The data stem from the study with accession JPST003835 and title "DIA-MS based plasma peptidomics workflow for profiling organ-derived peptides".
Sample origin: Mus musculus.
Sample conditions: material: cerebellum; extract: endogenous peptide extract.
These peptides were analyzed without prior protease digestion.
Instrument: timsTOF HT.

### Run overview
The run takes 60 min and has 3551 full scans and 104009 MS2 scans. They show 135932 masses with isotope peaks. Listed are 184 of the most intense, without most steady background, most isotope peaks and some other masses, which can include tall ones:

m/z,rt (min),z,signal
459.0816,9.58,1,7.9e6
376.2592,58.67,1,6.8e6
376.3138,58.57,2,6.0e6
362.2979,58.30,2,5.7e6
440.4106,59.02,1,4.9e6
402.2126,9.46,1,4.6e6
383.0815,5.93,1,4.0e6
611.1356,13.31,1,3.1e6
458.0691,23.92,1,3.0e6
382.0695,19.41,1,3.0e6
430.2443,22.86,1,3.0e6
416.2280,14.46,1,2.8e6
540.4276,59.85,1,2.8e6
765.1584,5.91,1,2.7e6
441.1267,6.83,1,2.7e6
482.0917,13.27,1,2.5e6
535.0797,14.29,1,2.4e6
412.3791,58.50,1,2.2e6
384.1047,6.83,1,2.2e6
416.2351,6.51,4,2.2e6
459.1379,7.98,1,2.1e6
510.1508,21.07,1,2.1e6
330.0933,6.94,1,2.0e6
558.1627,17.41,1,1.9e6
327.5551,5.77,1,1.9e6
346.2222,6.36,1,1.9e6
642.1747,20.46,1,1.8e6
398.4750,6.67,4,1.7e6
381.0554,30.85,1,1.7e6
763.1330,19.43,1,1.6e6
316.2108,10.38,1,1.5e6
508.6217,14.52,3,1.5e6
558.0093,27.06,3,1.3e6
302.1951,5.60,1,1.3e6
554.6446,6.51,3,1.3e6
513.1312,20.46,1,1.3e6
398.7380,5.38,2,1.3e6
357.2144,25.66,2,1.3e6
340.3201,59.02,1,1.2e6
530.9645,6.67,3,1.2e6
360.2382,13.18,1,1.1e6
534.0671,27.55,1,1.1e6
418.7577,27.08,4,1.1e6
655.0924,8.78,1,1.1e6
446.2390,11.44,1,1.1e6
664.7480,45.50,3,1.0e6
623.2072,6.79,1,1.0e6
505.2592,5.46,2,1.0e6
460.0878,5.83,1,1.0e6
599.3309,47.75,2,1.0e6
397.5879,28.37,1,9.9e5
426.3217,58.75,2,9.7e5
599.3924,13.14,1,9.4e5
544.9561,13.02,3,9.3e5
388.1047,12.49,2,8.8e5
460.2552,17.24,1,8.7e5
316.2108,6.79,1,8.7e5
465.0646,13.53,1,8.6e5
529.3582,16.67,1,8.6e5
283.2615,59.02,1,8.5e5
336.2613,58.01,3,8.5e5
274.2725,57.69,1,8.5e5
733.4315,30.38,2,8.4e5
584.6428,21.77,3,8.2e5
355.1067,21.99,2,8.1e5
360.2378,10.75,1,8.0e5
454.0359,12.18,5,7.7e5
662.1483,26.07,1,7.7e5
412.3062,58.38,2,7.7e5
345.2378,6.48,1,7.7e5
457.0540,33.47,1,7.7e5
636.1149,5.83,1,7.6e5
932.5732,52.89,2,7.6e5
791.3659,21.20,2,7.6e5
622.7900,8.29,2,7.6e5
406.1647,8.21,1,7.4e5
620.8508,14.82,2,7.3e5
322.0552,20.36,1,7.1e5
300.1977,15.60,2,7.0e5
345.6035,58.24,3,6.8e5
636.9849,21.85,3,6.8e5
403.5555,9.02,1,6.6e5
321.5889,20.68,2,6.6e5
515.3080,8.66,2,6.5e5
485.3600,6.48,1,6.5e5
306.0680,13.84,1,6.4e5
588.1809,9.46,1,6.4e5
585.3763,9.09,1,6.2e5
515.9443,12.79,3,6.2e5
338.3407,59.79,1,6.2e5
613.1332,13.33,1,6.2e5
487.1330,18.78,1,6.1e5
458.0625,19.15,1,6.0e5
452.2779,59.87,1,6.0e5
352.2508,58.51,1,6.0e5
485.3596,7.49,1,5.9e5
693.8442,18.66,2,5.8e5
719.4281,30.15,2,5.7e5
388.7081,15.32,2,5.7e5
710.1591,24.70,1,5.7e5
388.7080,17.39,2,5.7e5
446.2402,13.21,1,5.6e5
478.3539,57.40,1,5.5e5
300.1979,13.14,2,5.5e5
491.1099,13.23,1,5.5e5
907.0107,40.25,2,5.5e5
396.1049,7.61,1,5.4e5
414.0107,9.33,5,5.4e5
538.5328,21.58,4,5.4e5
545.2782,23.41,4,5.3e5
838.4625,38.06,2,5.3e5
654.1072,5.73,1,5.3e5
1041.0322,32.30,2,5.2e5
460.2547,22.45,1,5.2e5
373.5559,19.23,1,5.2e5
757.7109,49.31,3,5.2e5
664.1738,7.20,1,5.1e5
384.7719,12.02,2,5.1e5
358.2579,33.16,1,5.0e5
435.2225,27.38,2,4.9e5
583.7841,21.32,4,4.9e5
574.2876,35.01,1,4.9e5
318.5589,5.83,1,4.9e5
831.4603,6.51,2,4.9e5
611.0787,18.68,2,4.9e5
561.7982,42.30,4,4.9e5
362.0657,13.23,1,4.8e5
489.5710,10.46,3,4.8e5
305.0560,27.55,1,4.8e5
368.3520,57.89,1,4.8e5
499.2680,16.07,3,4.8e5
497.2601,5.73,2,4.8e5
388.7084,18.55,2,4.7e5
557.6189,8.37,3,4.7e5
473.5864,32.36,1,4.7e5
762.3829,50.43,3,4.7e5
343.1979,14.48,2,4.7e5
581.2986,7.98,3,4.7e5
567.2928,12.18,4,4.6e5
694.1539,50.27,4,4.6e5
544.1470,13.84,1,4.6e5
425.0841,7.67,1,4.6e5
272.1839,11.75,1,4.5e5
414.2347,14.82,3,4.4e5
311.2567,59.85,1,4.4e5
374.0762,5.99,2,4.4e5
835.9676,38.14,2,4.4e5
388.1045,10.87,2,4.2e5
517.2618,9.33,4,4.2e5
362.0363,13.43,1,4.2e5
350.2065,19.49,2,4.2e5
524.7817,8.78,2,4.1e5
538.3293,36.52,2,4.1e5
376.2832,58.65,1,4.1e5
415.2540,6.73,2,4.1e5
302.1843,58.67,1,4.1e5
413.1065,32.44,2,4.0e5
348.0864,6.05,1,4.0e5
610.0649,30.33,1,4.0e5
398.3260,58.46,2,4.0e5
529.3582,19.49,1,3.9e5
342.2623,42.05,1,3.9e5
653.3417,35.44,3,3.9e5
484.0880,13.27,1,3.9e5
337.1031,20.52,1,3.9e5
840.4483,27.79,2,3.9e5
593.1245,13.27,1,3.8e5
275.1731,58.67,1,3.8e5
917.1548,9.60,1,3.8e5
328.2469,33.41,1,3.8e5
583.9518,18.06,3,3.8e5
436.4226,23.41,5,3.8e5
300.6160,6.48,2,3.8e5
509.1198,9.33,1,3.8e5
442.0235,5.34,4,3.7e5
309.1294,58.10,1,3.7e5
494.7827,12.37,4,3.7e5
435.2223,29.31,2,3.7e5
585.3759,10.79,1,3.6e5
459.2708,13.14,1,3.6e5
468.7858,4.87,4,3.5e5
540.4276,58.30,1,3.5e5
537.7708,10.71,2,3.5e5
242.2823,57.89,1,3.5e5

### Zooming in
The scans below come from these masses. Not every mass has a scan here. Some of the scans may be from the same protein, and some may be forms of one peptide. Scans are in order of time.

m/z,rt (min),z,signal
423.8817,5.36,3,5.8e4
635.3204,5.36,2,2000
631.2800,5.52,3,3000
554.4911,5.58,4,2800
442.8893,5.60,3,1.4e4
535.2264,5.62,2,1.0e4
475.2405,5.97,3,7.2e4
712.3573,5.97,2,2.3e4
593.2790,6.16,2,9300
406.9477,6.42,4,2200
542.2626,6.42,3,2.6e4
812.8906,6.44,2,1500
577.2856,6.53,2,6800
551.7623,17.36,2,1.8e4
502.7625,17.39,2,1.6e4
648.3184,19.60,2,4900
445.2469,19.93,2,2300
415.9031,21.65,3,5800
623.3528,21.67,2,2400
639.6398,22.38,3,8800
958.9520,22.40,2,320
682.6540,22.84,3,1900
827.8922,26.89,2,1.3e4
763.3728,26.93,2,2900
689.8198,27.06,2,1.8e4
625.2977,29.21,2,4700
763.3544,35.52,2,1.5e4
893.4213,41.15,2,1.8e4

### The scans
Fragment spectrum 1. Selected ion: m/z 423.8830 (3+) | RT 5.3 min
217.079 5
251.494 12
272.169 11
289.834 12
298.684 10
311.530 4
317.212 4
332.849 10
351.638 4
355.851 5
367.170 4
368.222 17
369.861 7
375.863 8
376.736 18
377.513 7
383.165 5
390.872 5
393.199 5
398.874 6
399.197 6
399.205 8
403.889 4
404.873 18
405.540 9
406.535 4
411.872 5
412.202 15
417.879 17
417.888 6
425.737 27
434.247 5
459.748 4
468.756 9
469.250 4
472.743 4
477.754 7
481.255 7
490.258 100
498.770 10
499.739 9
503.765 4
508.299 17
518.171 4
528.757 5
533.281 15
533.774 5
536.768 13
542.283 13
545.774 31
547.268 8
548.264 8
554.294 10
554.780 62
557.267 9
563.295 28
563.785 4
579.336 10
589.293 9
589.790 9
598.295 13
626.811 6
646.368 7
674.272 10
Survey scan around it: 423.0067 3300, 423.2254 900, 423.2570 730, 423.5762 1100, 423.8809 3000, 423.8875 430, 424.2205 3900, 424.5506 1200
Candidate peptides:
1) GSEEDRAPRPR, very high, 99%
From: Secretogranin-1 (Chgb, P16014)
What each peak is:
272.169 → y2+
298.684 → y5++
332.849 → y8+++
368.222 → y6-NH3++
375.863 → y9+++
376.736 → y6++
404.873 → y10+++
417.879 → precursor-H2O+++
425.737 → y7-NH3++
434.247 → y7++
490.258 → y8-NH3++
498.770 → y8++
499.739 → b9++
508.299 → y4-NH3+
518.171 → b5+
548.264 → b10++
554.294 → y9-H2O++
554.780 → y9-NH3++
563.295 → y9++
579.336 → y5-NH3+
598.295 → y10-NH3++
674.272 → b6+

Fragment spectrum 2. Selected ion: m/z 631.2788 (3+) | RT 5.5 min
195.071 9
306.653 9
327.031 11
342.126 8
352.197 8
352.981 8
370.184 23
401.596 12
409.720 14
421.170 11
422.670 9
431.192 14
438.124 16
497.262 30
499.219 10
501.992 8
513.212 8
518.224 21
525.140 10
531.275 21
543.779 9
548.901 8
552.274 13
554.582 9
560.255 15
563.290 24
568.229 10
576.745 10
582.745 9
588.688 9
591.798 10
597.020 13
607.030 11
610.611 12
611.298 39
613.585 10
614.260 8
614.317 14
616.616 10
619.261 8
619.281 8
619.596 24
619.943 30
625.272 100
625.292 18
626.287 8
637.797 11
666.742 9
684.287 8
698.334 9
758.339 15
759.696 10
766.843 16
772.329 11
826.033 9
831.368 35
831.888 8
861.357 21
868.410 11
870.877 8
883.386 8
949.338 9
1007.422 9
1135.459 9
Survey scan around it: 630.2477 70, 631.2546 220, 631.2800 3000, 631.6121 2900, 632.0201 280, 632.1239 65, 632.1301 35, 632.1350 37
Candidate peptides:
1) ETEEERSYEGANGRQH, very high, 99%
From: Secretogranin-1 (Chgb, P16014)
What each peak is:
342.126 → b3-H2O+
370.184 → y7++
421.170 → int(YEGA)
422.670 → b7-NH3++
497.262 → y4+
554.582 → y14+++
568.229 → b9-H2O++
611.298 → y5+
625.272 → precursor-H2O+++
637.797 → y11++
758.339 → y13-NH3++
766.843 → y13++
831.368 → y14++
861.357 → b7+
868.410 → y8+
1135.459 → b9-H2O+

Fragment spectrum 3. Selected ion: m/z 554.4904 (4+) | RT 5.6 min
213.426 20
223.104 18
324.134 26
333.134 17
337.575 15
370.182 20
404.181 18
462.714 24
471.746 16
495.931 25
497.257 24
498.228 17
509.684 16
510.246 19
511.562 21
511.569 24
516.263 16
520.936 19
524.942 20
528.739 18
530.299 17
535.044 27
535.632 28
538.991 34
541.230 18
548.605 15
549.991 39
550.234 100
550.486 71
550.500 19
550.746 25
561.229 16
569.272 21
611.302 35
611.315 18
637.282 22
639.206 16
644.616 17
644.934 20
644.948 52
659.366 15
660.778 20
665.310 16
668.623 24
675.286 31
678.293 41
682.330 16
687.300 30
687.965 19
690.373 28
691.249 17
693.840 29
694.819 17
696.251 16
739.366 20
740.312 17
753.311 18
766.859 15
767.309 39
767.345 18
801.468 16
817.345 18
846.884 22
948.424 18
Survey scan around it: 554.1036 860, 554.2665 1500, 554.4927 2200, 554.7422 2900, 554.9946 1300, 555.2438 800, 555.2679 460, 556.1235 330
Against scan 2, this peptide measures about 323.12 Da heavier. Shared peaks include scan 2's y4+, y5+, y7++ and y13++.
Candidate peptides:
1) HGEETEEERSYEGANGRQH, high, 90%
From: Secretogranin-1 (Chgb, P16014)
What each peak is:
324.134 → b3+
333.134 → b6-H2O++
370.182 → y7++
497.257 → y4+
511.569 → y13+++
549.991 → precursor-H2O++++
550.234 → precursor-NH3++++
550.486 → precursor-NH3++++ isotope
550.746 → y10-H2O++
611.302 → y5+
644.616 → b17+++
665.310 → y6-NH3+
682.330 → y6+
687.300 → b18+++
739.366 → y7+
766.859 → y13++
767.309 → b13++

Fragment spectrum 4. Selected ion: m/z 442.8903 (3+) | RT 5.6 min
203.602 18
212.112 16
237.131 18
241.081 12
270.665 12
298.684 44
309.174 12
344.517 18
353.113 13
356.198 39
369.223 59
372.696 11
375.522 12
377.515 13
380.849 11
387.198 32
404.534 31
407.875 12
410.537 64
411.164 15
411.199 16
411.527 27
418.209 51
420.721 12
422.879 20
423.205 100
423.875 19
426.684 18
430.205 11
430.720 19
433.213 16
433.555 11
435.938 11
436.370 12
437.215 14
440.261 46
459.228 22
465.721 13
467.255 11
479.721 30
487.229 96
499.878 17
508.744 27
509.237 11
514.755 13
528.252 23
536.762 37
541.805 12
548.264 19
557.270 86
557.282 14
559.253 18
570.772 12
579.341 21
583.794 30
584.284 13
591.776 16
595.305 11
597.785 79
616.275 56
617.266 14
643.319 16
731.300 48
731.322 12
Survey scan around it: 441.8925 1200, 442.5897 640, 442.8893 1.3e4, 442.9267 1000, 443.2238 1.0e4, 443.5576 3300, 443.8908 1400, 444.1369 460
Candidate peptides:
1) GRGSEEDRAPRP, very high, 99%
From: Secretogranin-1 (Chgb, P16014)
What each peak is:
298.684 → y5++
356.198 → y6++
369.223 → y3+
420.721 → y7++
430.205 → int(RGSE)
437.215 → precursor-NH3+++
440.261 → y4+
459.228 → a5+
479.721 → b9++
487.229 → b5+
528.252 → b10++
548.264 → y10-H2O++
557.270 → y10++
579.341 → y5-NH3+
597.785 → b11-NH3++
616.275 → b6+
731.300 → b7+

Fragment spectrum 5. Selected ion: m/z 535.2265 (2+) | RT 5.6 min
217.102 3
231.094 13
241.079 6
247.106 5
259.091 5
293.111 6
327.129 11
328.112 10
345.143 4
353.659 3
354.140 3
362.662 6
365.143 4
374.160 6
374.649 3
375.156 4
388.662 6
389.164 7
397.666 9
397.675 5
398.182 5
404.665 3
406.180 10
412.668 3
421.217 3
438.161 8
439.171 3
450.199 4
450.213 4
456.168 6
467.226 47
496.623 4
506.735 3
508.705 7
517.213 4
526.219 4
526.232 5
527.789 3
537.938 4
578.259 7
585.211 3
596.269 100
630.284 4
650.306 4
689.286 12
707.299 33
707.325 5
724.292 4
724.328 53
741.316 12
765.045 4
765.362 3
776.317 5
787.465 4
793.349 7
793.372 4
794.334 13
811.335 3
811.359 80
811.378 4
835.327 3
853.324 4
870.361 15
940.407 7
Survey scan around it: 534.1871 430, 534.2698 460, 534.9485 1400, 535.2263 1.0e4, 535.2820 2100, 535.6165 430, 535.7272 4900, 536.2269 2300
Candidate peptides:
1) EESQEREY, very high, 99%
From: Secretogranin-1 (Chgb, P16014)
What each peak is:
231.094 → a2+
241.079 → b2-H2O+
259.091 → b2+
293.111 → y2-H2O+
327.129 → int(ESQ-H2O)
328.112 → b3-H2O+
345.143 → int(ESQ)
353.659 → y5-H2O++
362.662 → y5++
397.666 → y6-NH3++
406.180 → y6++
450.199 → y3-NH3+
456.168 → b4-H2O+
467.226 → y3+
526.219 → precursor-H2O++
578.259 → y4-H2O+
585.211 → b5-H2O+
596.269 → y4+
707.299 → y5-NH3+
724.328 → y5+
741.316 → b6-H2O+
793.349 → y6-H2O+
794.334 → y6-NH3+
811.359 → y6+
870.361 → b7-H2O+
940.407 → y7+

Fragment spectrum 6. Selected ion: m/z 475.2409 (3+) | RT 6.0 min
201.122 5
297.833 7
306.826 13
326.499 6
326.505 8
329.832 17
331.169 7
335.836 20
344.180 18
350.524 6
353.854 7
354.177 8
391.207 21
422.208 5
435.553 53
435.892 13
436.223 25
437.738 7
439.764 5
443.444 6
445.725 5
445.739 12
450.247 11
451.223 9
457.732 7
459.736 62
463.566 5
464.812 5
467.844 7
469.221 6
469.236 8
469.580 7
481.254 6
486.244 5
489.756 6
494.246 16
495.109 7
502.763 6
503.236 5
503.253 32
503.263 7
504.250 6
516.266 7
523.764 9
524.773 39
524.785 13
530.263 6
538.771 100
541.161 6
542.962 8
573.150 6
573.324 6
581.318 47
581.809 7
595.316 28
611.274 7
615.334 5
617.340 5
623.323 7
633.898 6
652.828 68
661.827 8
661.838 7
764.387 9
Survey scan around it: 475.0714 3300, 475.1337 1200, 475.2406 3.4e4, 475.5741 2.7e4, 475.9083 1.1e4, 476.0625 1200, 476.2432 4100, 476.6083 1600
Candidate peptides:
1) GRGREPGAHSALDT, high, 90%
From: Secretogranin-1 (Chgb, P16014)
What each peak is:
391.207 → b8++
451.223 → b9-NH3++
459.736 → b9++
469.236 → precursor-H2O+++
494.246 → b10-H2O++
503.253 → b10++
530.263 → b11-NH3++
538.771 → b11++
595.316 → b12++
652.828 → b13++
764.387 → b8-NH3+

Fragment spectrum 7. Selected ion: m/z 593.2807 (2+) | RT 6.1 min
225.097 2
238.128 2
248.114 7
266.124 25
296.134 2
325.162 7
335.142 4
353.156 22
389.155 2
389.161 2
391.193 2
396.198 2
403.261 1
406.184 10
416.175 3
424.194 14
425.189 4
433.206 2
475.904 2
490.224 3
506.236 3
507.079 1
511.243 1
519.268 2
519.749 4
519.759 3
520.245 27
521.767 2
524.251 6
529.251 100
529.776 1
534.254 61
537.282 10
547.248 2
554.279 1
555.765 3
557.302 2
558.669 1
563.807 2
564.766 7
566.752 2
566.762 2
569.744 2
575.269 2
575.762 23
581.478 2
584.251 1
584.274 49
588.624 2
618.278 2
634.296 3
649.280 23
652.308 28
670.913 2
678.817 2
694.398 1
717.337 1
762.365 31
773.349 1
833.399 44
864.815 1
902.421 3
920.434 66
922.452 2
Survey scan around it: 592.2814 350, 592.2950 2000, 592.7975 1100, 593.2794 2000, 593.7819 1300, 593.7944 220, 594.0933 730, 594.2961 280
Candidate peptides:
1) GAHSALDTREE, very high, 99%
From: Secretogranin-1 (Chgb, P16014)
What each peak is:
225.097 → int(HS)
238.128 → a3+
248.114 → b3-H2O+
266.124 → b3+
296.134 → int(AHS)
325.162 → a4+
335.142 → b4-H2O+
353.156 → b4+
396.198 → a5+
406.184 → b5-H2O+
416.175 → y3-NH3+
424.194 → b5+
433.206 → y3+
511.243 → b10-NH3++
519.268 → b6-H2O+
519.749 → b10++
520.245 → y9-H2O++
529.251 → y9++
534.254 → y4+
537.282 → b6+
555.765 → y10-H2O++
564.766 → y10++
584.274 → precursor-H2O++
634.296 → b7-H2O+
649.280 → y5+
652.308 → b7+
762.365 → y6+
833.399 → y7+
902.421 → y8-H2O+
920.434 → y8+

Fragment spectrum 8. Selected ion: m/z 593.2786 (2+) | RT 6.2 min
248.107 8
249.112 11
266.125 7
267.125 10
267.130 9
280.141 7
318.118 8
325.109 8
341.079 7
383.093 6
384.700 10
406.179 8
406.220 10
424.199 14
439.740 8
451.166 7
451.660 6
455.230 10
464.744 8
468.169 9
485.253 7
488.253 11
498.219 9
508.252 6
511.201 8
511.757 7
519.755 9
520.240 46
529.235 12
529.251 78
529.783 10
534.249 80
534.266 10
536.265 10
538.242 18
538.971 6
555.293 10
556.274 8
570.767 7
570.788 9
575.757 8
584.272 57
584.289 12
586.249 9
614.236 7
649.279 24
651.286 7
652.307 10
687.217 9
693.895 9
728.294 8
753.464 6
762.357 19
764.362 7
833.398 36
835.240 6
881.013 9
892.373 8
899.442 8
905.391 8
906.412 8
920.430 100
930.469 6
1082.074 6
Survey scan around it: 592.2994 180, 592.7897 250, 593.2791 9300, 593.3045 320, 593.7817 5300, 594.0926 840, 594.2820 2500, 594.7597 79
The same precursor as scan 7 and at about the same time. Shared peaks include scan 7's b7+, b10++, y4+, y5+, y6+, y7+, y8+ and y9++.
Candidate peptides:
1) GAHSALDTREE, very high, 99%
From: Secretogranin-1 (Chgb, P16014)
What each peak is:
266.125 → b3+
406.179 → b5-H2O+
424.199 → b5+
455.230 → b9++
519.755 → b10++
520.240 → y9-H2O++
529.251 → y9++
534.249 → y4+
584.272 → precursor-H2O++
649.279 → y5+
652.307 → b7+
762.357 → y6+
833.398 → y7+
920.430 → y8+

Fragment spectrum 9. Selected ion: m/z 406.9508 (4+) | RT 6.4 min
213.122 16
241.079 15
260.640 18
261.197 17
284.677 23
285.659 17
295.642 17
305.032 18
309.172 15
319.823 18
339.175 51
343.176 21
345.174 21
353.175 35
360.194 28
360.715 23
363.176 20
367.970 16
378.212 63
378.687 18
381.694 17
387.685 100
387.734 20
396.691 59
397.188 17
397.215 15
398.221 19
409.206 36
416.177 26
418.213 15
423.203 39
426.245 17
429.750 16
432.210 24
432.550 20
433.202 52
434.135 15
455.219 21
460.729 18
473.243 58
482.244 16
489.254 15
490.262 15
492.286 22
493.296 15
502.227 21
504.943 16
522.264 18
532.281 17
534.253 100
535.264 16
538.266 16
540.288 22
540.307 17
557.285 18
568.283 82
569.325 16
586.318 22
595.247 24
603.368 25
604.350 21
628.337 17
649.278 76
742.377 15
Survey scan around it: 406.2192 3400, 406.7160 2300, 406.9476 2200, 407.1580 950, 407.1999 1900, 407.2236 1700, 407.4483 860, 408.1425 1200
Against scan 7, this peptide measures about 439.23 Da heavier. Shared peaks include that scan's y3+, y4+ and y5+.
Candidate peptides:
1) GREPGAHSALDTREE, very high, 99%
From: Secretogranin-1 (Chgb, P16014)
What each peak is:
343.176 → b3+
353.175 → b7++
363.176 → int(PGAH)
387.685 → b8-H2O++
396.691 → b8++
416.177 → y3-NH3+
423.203 → b4-NH3+
432.210 → b9++
433.202 → y3+
502.227 → int(DTRE)
534.253 → y4+
540.288 → a6+
568.283 → b6+
649.278 → y5+

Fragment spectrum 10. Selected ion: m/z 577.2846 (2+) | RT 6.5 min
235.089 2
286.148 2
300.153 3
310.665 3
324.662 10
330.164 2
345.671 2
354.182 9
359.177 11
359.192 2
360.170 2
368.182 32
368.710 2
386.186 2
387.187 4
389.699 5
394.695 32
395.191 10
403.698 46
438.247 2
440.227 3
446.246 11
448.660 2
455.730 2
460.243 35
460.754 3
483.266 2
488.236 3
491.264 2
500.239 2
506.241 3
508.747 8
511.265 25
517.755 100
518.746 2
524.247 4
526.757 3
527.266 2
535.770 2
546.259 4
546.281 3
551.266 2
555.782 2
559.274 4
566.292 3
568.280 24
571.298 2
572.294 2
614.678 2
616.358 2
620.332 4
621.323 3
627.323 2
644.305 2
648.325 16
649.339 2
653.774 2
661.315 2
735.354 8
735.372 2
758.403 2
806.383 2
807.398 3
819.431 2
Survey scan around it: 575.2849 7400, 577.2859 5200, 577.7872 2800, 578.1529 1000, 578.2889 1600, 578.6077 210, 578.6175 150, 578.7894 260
Relative to scan 6, this peptide measures about 270.15 Da lighter. Moved by the same mass, divided by the ion's charge: scan 6's b9++ to 324.662 (b6++ here), b10++ to 368.182 (b7++ here), b11++ to 403.698 (b8++ here), b12++ to 460.243 (b9++ here), b13++ to 517.755 (b10++ here).
Candidate peptides:
1) REPGAHSALDT, very high, 99%
From: Secretogranin-1 (Chgb, P16014)
What each peak is:
235.089 → y2+
286.148 → b2+
300.153 → int(ALD)
324.662 → b6++
330.164 → y3-H2O+
359.177 → b7-H2O++
368.182 → b7++
386.186 → y8++
387.187 → int(SALD)
394.695 → b8-H2O++
395.191 → b8-NH3++
403.698 → b8++
440.227 → b4+
460.243 → b9++
483.266 → a5+
488.236 → y5-H2O+
506.241 → y5+
508.747 → b10-H2O++
511.265 → b5+
517.755 → b10++
568.280 → precursor-H2O++
648.325 → b6+
735.354 → b7+
806.383 → b8+

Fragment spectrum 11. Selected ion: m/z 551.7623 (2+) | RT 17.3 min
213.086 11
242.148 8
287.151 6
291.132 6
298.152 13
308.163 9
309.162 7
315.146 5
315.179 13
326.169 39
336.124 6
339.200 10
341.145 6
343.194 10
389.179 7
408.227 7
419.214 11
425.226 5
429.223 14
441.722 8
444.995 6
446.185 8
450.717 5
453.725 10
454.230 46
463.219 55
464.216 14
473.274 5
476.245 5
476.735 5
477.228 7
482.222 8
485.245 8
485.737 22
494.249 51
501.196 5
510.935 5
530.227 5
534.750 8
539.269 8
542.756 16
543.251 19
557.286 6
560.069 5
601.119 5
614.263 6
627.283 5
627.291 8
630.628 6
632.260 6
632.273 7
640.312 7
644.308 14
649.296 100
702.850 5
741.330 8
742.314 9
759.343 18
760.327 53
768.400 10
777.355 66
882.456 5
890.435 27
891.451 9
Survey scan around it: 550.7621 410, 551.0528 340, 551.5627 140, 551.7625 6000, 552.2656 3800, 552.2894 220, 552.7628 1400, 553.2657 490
Candidate peptides:
1) DPLQWKNSD, very high, 99%
From: Secretogranin-1 (Chgb, P16014)
What each peak is:
213.086 → b2+
242.148 → int(LQ)
287.151 → int(QW-CO)
308.163 → b3-H2O+
315.146 → int(QW)
315.179 → int(WK)
326.169 → b3+
339.200 → int(PLQ)
389.179 → y6++
429.223 → int(WKN)
441.722 → b7++
446.185 → y4-NH3+
454.230 → b4+
463.219 → y4+
476.245 → b8-H2O++
476.735 → b8-NH3++
485.245 → b8++
485.737 → y8-NH3++
494.249 → y8++
542.756 → precursor-H2O++
543.251 → precursor-NH3++
557.286 → int(QWKN)
632.273 → y5-NH3+
640.312 → b5+
649.296 → y5+
759.343 → y6-H2O+
760.327 → y6-NH3+
768.400 → b6+
777.355 → y6+
882.456 → b7+
890.435 → y7+

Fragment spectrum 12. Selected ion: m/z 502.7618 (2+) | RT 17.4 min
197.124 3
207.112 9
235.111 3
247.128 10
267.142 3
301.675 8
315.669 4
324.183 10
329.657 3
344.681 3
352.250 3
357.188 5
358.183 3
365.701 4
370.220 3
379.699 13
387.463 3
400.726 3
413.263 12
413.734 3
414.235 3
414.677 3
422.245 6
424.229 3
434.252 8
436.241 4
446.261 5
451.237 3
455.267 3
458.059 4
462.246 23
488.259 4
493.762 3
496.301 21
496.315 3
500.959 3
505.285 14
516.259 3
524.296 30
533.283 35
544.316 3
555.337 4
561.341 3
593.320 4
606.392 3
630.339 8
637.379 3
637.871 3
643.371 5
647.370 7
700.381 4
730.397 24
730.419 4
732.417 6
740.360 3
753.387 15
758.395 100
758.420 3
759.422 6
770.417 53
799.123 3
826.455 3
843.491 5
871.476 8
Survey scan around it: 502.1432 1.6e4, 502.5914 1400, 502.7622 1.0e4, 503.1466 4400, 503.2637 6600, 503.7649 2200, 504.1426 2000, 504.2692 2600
Candidate peptides:
1) SFARAPQLD, very high, 99%
From: Secretogranin-1 (Chgb, P16014)
What each peak is:
207.112 → a2+
235.111 → b2+
247.128 → y2+
267.142 → b5++
315.669 → b6++
379.699 → b7++
434.252 → a4+
436.241 → b8++
462.246 → b4+
493.762 → precursor-H2O++
505.285 → a5+
516.259 → b5-NH3+
533.283 → b5+
630.339 → b6+
730.397 → a7+
753.387 → y7-NH3+
758.395 → b7+
770.417 → y7+
871.476 → b8+

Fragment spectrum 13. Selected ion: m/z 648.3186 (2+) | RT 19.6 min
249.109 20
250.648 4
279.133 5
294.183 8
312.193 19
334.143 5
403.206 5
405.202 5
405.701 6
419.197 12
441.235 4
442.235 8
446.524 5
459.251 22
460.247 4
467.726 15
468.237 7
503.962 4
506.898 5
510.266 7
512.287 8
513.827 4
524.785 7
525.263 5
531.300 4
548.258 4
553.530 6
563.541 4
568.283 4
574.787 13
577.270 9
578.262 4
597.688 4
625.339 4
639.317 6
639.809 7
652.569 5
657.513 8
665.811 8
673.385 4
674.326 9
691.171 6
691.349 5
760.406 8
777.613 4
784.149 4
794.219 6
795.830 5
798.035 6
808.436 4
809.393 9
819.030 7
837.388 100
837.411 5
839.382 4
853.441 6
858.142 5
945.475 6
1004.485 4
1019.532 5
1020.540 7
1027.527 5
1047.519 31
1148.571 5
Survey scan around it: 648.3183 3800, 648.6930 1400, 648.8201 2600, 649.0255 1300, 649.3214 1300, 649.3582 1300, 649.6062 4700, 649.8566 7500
Candidate peptides:
1) RQYEPYPITE, very high, 99%
From: Secretogranin-1 (Chgb, P16014)
What each peak is:
249.109 → y2+
294.183 → int(PIT-H2O)
312.193 → int(PIT)
419.197 → b6++
441.235 → y4-H2O+
459.251 → y4+
467.726 → b7++
574.787 → b9++
577.270 → b4+
639.317 → precursor-H2O++
639.809 → precursor-NH3++
674.326 → b5+
809.393 → a6+
837.388 → b6+
1019.532 → a8+
1047.519 → b8+
1148.571 → b9+

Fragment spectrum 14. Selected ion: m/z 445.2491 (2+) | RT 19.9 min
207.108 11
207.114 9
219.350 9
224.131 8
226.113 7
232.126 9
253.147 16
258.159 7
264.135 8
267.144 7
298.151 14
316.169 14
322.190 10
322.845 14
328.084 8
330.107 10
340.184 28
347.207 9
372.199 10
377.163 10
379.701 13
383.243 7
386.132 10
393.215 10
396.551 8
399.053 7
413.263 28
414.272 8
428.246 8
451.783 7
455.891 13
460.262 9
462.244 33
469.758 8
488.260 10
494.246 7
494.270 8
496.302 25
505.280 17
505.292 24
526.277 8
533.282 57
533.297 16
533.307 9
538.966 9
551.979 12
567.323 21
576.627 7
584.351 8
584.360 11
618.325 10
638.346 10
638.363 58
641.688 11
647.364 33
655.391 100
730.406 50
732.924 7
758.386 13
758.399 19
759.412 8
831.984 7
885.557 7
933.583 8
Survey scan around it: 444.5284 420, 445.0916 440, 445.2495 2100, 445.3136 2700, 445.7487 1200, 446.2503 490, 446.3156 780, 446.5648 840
Against scan 12, this peptide measures about 115.03 Da lighter. Recurring here: that scan's b4+, b5+, b5++, b7+ and b7++. Moved by the same mass: scan 12's y7+ to 655.391 (y6+ here).
Candidate peptides:
1) SFARAPQL, very high, 99%
From: Secretogranin-1 (Chgb, P16014)
What each peak is:
207.114 → a2+
267.144 → b5++
340.184 → y3-NH3+
379.701 → b7++
393.215 → y7-NH3++
428.246 → y4+
462.244 → b4+
533.282 → b5+
567.323 → y5-NH3+
584.351 → y5+
638.363 → y6-NH3+
655.391 → y6+
758.399 → b7+

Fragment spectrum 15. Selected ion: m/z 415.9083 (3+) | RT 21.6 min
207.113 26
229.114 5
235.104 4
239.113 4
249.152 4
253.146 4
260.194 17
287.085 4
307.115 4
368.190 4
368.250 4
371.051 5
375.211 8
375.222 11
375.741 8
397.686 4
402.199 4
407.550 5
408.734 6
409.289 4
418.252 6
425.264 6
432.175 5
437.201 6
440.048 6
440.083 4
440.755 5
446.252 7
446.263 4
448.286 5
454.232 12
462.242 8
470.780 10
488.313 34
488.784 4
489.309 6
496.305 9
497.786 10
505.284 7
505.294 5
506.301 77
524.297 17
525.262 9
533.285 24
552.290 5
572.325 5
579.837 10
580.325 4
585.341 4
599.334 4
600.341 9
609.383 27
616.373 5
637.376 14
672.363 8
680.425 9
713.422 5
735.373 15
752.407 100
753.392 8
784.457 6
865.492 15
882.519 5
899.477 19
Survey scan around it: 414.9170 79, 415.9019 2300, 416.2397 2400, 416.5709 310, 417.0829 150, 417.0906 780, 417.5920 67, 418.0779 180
Relative to scan 12, this peptide measures about 241.19 Da heavier. Shared peaks include scan 12's b2+, b4+ and b5+. Moved by the same mass: that scan's y2+ to 488.313 (y4+ here).
Candidate peptides:
1) SFARAPQLDLK, high, 90%
From: Secretogranin-1 (Chgb, P16014)
What each peak is:
207.113 → a2+
235.104 → b2+
260.194 → y2+
375.211 → int(FAR)
375.222 → y3+
446.252 → int(FARA)
454.232 → int(PQLD)
462.242 → b4+
470.780 → y8++
488.313 → y4+
497.786 → y9-NH3++
506.301 → y9++
533.285 → b5+
579.837 → y10++
599.334 → y5-NH3+
616.373 → y5+
713.422 → y6+
784.457 → y7+

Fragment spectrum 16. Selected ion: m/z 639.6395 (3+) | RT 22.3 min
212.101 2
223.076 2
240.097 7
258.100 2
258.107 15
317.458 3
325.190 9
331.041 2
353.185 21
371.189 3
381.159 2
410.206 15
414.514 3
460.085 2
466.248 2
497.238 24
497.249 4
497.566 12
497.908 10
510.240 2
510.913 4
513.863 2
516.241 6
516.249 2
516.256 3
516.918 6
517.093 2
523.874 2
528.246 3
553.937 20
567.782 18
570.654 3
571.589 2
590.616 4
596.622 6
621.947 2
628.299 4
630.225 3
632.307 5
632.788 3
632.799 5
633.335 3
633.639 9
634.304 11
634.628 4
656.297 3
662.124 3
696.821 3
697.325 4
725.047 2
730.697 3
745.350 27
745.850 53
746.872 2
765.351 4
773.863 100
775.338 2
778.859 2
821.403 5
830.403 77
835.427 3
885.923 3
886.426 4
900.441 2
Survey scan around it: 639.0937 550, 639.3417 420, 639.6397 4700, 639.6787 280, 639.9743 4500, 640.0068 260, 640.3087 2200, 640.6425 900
Candidate peptides:
1) EQLGPEESREEVRFPD, high, 90%
From: Secretogranin-1 (Chgb, P16014)
What each peak is:
240.097 → b2-H2O+
258.107 → b2+
353.185 → b3-H2O+
371.189 → b3+
410.206 → b4-H2O+
516.241 → y13+++
516.256 → y4-H2O+
553.937 → y14+++
567.782 → y9++
596.622 → y15+++
632.307 → y10++
633.335 → y5+
633.639 → precursor-H2O+++
696.821 → y11++
697.325 → y11++ isotope
745.350 → y12++
765.351 → b7-H2O+
773.863 → y13++
821.403 → y14-H2O++
830.403 → y14++
885.923 → y15-NH3++
886.426 → y15-NH3++ isotope

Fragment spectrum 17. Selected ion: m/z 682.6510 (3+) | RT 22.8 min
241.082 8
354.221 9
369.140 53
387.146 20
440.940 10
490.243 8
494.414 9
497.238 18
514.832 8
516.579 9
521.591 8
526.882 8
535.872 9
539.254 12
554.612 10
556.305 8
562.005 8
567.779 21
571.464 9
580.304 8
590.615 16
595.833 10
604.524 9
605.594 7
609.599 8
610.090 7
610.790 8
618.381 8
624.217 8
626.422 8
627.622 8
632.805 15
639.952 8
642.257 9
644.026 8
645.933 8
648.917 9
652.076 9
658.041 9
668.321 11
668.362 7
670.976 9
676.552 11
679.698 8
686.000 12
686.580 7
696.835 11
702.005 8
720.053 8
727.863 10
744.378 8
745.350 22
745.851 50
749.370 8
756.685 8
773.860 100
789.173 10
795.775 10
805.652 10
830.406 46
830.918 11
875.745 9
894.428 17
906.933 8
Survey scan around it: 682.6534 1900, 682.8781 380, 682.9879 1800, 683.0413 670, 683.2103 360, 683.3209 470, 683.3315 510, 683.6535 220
Against scan 16, this peptide measures about 129.03 Da heavier. Recurring here: scan 16's y9++, y11++, y12++, y13++ and y14++. Moved by the same mass: that scan's b2+ to 387.146 (b3+ here).
Candidate peptides:
1) EEQLGPEESREEVRFPD, high, 90%
From: Secretogranin-1 (Chgb, P16014)
What each peak is:
241.082 → b2-H2O+
369.140 → b3-H2O+
387.146 → b3+
539.254 → b5-H2O+
567.779 → y9++
696.835 → y11++
744.378 → y6-H2O+
745.350 → y12++
773.860 → y13++
830.406 → y14++
894.428 → y15++

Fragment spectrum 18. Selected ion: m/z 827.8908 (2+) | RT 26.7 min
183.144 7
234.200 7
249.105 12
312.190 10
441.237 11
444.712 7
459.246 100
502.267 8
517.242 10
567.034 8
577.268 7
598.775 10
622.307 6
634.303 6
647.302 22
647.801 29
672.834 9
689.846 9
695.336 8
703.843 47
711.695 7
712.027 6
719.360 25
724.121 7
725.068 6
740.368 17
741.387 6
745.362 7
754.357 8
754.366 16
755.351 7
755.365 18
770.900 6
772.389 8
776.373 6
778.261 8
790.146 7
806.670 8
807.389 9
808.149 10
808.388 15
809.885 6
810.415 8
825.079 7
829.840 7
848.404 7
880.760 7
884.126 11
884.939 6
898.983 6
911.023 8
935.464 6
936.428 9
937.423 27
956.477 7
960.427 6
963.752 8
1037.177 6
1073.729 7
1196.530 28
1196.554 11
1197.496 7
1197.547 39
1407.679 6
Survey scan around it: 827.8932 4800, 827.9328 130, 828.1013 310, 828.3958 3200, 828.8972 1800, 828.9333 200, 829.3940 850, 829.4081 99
Against scan 13, the neutral mass is about 359.14 Da heavier. Recurring here: scan 13's y2+ and y4+. Shifted by that mass, divided by the ion's charge: scan 13's b4+ to 936.428 (b7+ here), b6+ to 1196.530 (b9+ here), b6++ to 598.775 (b9++ here), b7++ to 647.302 (b10++ here), b9++ to 754.366 (b12++ here).
Candidate peptides:
1) FPDRQYEPYPITE, very high, 99%
From: Secretogranin-1 (Chgb, P16014)
What each peak is:
249.105 → y2+
312.190 → int(PIT)
441.237 → y4-H2O+
459.246 → y4+
517.242 → b8++
598.775 → b9++
622.307 → y5+
647.302 → b10++
647.801 → b10++ isotope
695.336 → b11-NH3++
703.843 → b11++
719.360 → y6+
745.362 → b12-H2O++
754.357 → y12++
754.366 → b12++
807.389 → b6+
848.404 → y7+
936.428 → b7+
1196.530 → b9+

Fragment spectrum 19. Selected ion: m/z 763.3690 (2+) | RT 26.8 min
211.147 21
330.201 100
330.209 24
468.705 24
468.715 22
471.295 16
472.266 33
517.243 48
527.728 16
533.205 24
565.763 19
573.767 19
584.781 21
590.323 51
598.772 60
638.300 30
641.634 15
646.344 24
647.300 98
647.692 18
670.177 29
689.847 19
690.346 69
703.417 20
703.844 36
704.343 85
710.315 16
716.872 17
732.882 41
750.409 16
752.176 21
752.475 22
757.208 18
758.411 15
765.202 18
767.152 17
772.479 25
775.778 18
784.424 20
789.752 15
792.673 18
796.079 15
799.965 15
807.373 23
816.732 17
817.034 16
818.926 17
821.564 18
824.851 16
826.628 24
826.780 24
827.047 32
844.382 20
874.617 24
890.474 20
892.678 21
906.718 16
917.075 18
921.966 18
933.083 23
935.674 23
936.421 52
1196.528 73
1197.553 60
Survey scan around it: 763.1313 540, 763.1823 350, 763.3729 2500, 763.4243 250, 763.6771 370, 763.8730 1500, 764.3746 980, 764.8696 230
Against scan 18, the neutral mass is about 129.04 Da lighter. The peaks in common include scan 18's b6+, b7+, b8++, b9+, b9++, b10++ and b11++. Shifted by that mass, divided by the ion's charge: that scan's y4+ to 330.201 (y3+ here), y6+ to 590.323 (y5+ here), y12++ to 689.847 (y11++ here).
Candidate peptides:
1) FPDRQYEPYPIT, very high, 99%
From: Secretogranin-1 (Chgb, P16014)
What each peak is:
330.201 → y3+
468.715 → b7++
517.243 → b8++
590.323 → y5+
598.772 → b9++
638.300 → b10-H2O++
647.300 → b10++
689.847 → y11++
703.844 → b11++
807.373 → b6+
936.421 → b7+
1196.528 → b9+

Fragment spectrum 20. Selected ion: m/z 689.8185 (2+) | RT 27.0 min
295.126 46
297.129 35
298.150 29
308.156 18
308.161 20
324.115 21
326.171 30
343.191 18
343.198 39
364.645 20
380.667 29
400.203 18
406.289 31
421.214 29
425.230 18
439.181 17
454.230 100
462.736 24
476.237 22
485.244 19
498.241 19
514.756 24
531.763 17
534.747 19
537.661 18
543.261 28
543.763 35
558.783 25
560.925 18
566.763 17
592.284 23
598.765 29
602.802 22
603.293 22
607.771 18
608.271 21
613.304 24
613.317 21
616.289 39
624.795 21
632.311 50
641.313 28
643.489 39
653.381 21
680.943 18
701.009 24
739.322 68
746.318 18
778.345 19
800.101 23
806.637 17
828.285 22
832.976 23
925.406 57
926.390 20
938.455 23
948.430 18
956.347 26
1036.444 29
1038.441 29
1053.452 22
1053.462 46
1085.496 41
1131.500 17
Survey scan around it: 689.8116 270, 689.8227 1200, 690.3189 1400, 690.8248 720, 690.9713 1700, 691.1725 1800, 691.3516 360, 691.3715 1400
Against scan 11, the neutral mass is about 276.11 Da heavier. Shared peaks include that scan's b3+, b4+ and b8++. Moved by the same mass, divided by the ion's charge: that scan's y4+ to 739.322 (y6+ here), y5+ to 925.406 (y7+ here), y6+ to 1053.462 (y8+ here), y8++ to 632.311 (y10++ here).
Candidate peptides:
1) DPLQWKNSDFE, very high, 99%
From: Secretogranin-1 (Chgb, P16014)
What each peak is:
295.126 → y2+
308.161 → b3-H2O+
326.171 → b3+
454.230 → b4+
476.237 → b8-H2O++
485.244 → b8++
607.771 → b10-NH3++
608.271 → b10-NH3++ isotope
616.289 → b10++
632.311 → y10++
653.381 → int(PLQWK)
739.322 → y6+
925.406 → y7+
1036.444 → y8-NH3+
1053.462 → y8+

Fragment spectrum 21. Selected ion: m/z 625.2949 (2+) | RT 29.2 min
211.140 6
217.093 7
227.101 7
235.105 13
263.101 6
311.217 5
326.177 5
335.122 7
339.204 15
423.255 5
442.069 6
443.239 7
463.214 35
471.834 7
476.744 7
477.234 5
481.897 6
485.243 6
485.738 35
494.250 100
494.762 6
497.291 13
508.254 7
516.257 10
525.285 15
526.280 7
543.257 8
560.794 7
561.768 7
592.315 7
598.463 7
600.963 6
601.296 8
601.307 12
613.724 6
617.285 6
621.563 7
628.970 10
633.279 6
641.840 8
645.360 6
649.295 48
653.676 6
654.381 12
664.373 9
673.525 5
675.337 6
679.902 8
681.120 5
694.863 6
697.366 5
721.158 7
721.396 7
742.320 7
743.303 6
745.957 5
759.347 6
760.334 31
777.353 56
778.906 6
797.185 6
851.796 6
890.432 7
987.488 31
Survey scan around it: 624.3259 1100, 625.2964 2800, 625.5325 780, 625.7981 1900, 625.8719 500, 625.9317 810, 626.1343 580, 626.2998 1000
Against scan 11, the neutral mass is about 147.07 Da heavier. Recurring here: that scan's y4+, y5+, y6+, y7+ and y8++. Shifted by that mass: scan 11's b4+ to 601.296 (b5+ here).
Candidate peptides:
1) FDPLQWKNSD, very high, 99%
From: Secretogranin-1 (Chgb, P16014)
What each peak is:
235.105 → a2+
263.101 → b2+
335.122 → y3+
339.204 → int(PLQ)
443.239 → int(QWK)
463.214 → y4+
485.243 → y8-H2O++
485.738 → y8-NH3++
494.250 → y8++
516.257 → int(WKNS)
525.285 → int(PLQW)
543.257 → y9-NH3++
601.296 → b5+
649.295 → y5+
759.347 → y6-H2O+
760.334 → y6-NH3+
777.353 → y6+
890.432 → y7+
987.488 → y8+

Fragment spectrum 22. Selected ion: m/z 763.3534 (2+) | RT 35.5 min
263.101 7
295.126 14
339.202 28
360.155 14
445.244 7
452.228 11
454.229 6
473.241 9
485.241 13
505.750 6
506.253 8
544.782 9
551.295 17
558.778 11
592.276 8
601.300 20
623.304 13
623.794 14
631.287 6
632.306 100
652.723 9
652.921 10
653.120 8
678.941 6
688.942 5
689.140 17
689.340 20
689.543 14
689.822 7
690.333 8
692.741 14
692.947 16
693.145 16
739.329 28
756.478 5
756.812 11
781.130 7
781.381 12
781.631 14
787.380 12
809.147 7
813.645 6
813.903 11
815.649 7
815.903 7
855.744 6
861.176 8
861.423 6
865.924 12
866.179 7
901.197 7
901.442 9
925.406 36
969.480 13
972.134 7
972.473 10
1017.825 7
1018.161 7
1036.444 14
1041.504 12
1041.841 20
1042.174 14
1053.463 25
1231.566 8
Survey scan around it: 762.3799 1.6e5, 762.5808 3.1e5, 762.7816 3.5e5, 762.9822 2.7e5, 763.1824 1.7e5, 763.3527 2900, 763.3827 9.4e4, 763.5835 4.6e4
Compared with scan 20, this peptide measures about 147.07 Da heavier. Recurring here: that scan's y2+, y6+, y7+, y8+ and y10++. Moved by the same mass, divided by the ion's charge: scan 20's b3+ to 473.241 (b4+ here), b4+ to 601.300 (b5+ here), b8++ to 558.778 (b9++ here), b10++ to 689.822 (b11++ here).
Candidate peptides:
1) FDPLQWKNSDFE, very high, 99%
From: Secretogranin-1 (Chgb, P16014)
What each peak is:
263.101 → b2+
295.126 → y2+
339.202 → int(PLQ)
360.155 → b3+
445.244 → a4+
454.229 → int(DPLQ)
473.241 → b4+
506.253 → b8-H2O++
558.778 → b9++
601.300 → b5+
623.304 → y10-H2O++
623.794 → y10-NH3++
632.306 → y10++
689.822 → b11++
739.329 → y6+
787.380 → b6+
925.406 → y7+
1036.444 → y8-NH3+
1053.463 → y8+
1231.566 → b10+

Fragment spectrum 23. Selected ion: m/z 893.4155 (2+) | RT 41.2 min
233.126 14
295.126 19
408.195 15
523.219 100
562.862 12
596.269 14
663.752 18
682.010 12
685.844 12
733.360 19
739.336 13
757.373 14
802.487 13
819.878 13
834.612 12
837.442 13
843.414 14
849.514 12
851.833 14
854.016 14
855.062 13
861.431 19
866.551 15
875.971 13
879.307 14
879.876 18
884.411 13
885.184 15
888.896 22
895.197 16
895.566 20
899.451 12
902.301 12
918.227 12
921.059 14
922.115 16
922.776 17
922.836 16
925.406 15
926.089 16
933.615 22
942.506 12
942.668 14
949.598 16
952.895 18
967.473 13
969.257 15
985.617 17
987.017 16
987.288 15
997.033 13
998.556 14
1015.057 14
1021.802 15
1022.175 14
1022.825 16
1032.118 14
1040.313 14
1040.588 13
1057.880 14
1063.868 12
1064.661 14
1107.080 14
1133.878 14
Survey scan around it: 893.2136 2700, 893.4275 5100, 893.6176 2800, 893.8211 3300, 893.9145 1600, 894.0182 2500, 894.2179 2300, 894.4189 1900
Compared with scan 22, the neutral mass is about 260.12 Da heavier. Shared peaks include that scan's y2+, y6+ and y7+. Moved by the same mass, divided by the ion's charge: that scan's b2+ to 523.219 (b4+ here), b4+ to 733.360 (b6+ here), b5+ to 861.431 (b7+ here), b11++ to 819.878 (b13++ here).
Candidate peptides:
1) PYFDPLQWKNSDFE, very high, 98%
From: Secretogranin-1 (Chgb, P16014)
What each peak is:
233.126 → a2+
295.126 → y2+
408.195 → b3+
523.219 → b4+
733.360 → b6+
739.336 → y6+
819.878 → b13++
843.414 → b7-H2O+
861.431 → b7+
884.411 → precursor-H2O++
925.406 → y7+

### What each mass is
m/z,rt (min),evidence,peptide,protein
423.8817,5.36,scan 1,GSEEDRAPRPR,Chgb
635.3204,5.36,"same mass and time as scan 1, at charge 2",GSEEDRAPRPR,Chgb
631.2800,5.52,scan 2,ETEEERSYEGANGRQH,Chgb
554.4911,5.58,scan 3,HGEETEEERSYEGANGRQH,Chgb
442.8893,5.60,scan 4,GRGSEEDRAPRP,Chgb
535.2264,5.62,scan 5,EESQEREY,Chgb
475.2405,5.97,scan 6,GRGREPGAHSALDT,Chgb
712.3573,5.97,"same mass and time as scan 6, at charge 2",GRGREPGAHSALDT,Chgb
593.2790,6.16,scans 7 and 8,GAHSALDTREE,Chgb
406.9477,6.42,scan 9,GREPGAHSALDTREE,Chgb
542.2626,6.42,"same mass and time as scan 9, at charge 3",GREPGAHSALDTREE,Chgb
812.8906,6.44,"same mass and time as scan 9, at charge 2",GREPGAHSALDTREE,Chgb
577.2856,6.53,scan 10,REPGAHSALDT,Chgb
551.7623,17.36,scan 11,DPLQWKNSD,Chgb
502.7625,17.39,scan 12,SFARAPQLD,Chgb
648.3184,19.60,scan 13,RQYEPYPITE,Chgb
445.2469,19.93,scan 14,SFARAPQL,Chgb
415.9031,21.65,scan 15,SFARAPQLDLK,Chgb
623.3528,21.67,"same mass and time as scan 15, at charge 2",SFARAPQLDLK,Chgb
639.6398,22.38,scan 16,EQLGPEESREEVRFPD,Chgb
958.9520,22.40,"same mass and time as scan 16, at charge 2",EQLGPEESREEVRFPD,Chgb
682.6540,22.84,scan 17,EEQLGPEESREEVRFPD,Chgb
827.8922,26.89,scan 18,FPDRQYEPYPITE,Chgb
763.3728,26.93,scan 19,FPDRQYEPYPIT,Chgb
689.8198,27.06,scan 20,DPLQWKNSDFE,Chgb
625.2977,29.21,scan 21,FDPLQWKNSD,Chgb
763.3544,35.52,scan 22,FDPLQWKNSDFE,Chgb
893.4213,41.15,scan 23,PYFDPLQWKNSDFE,Chgb

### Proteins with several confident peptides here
- Scans 1, 2, 3, 4, 5, 6, 7, 8, 9, 10, 11, 12, 13, 14, 15, 16, 17, 18, 19, 20, 21, 22 and 23: 22 peptides of Secretogranin-1 (Chgb, P16014). These scans cover residues 362-374, 376-383, 399-417, 419-435, 485-511, 522-535 and 588-598 of its 677 residues.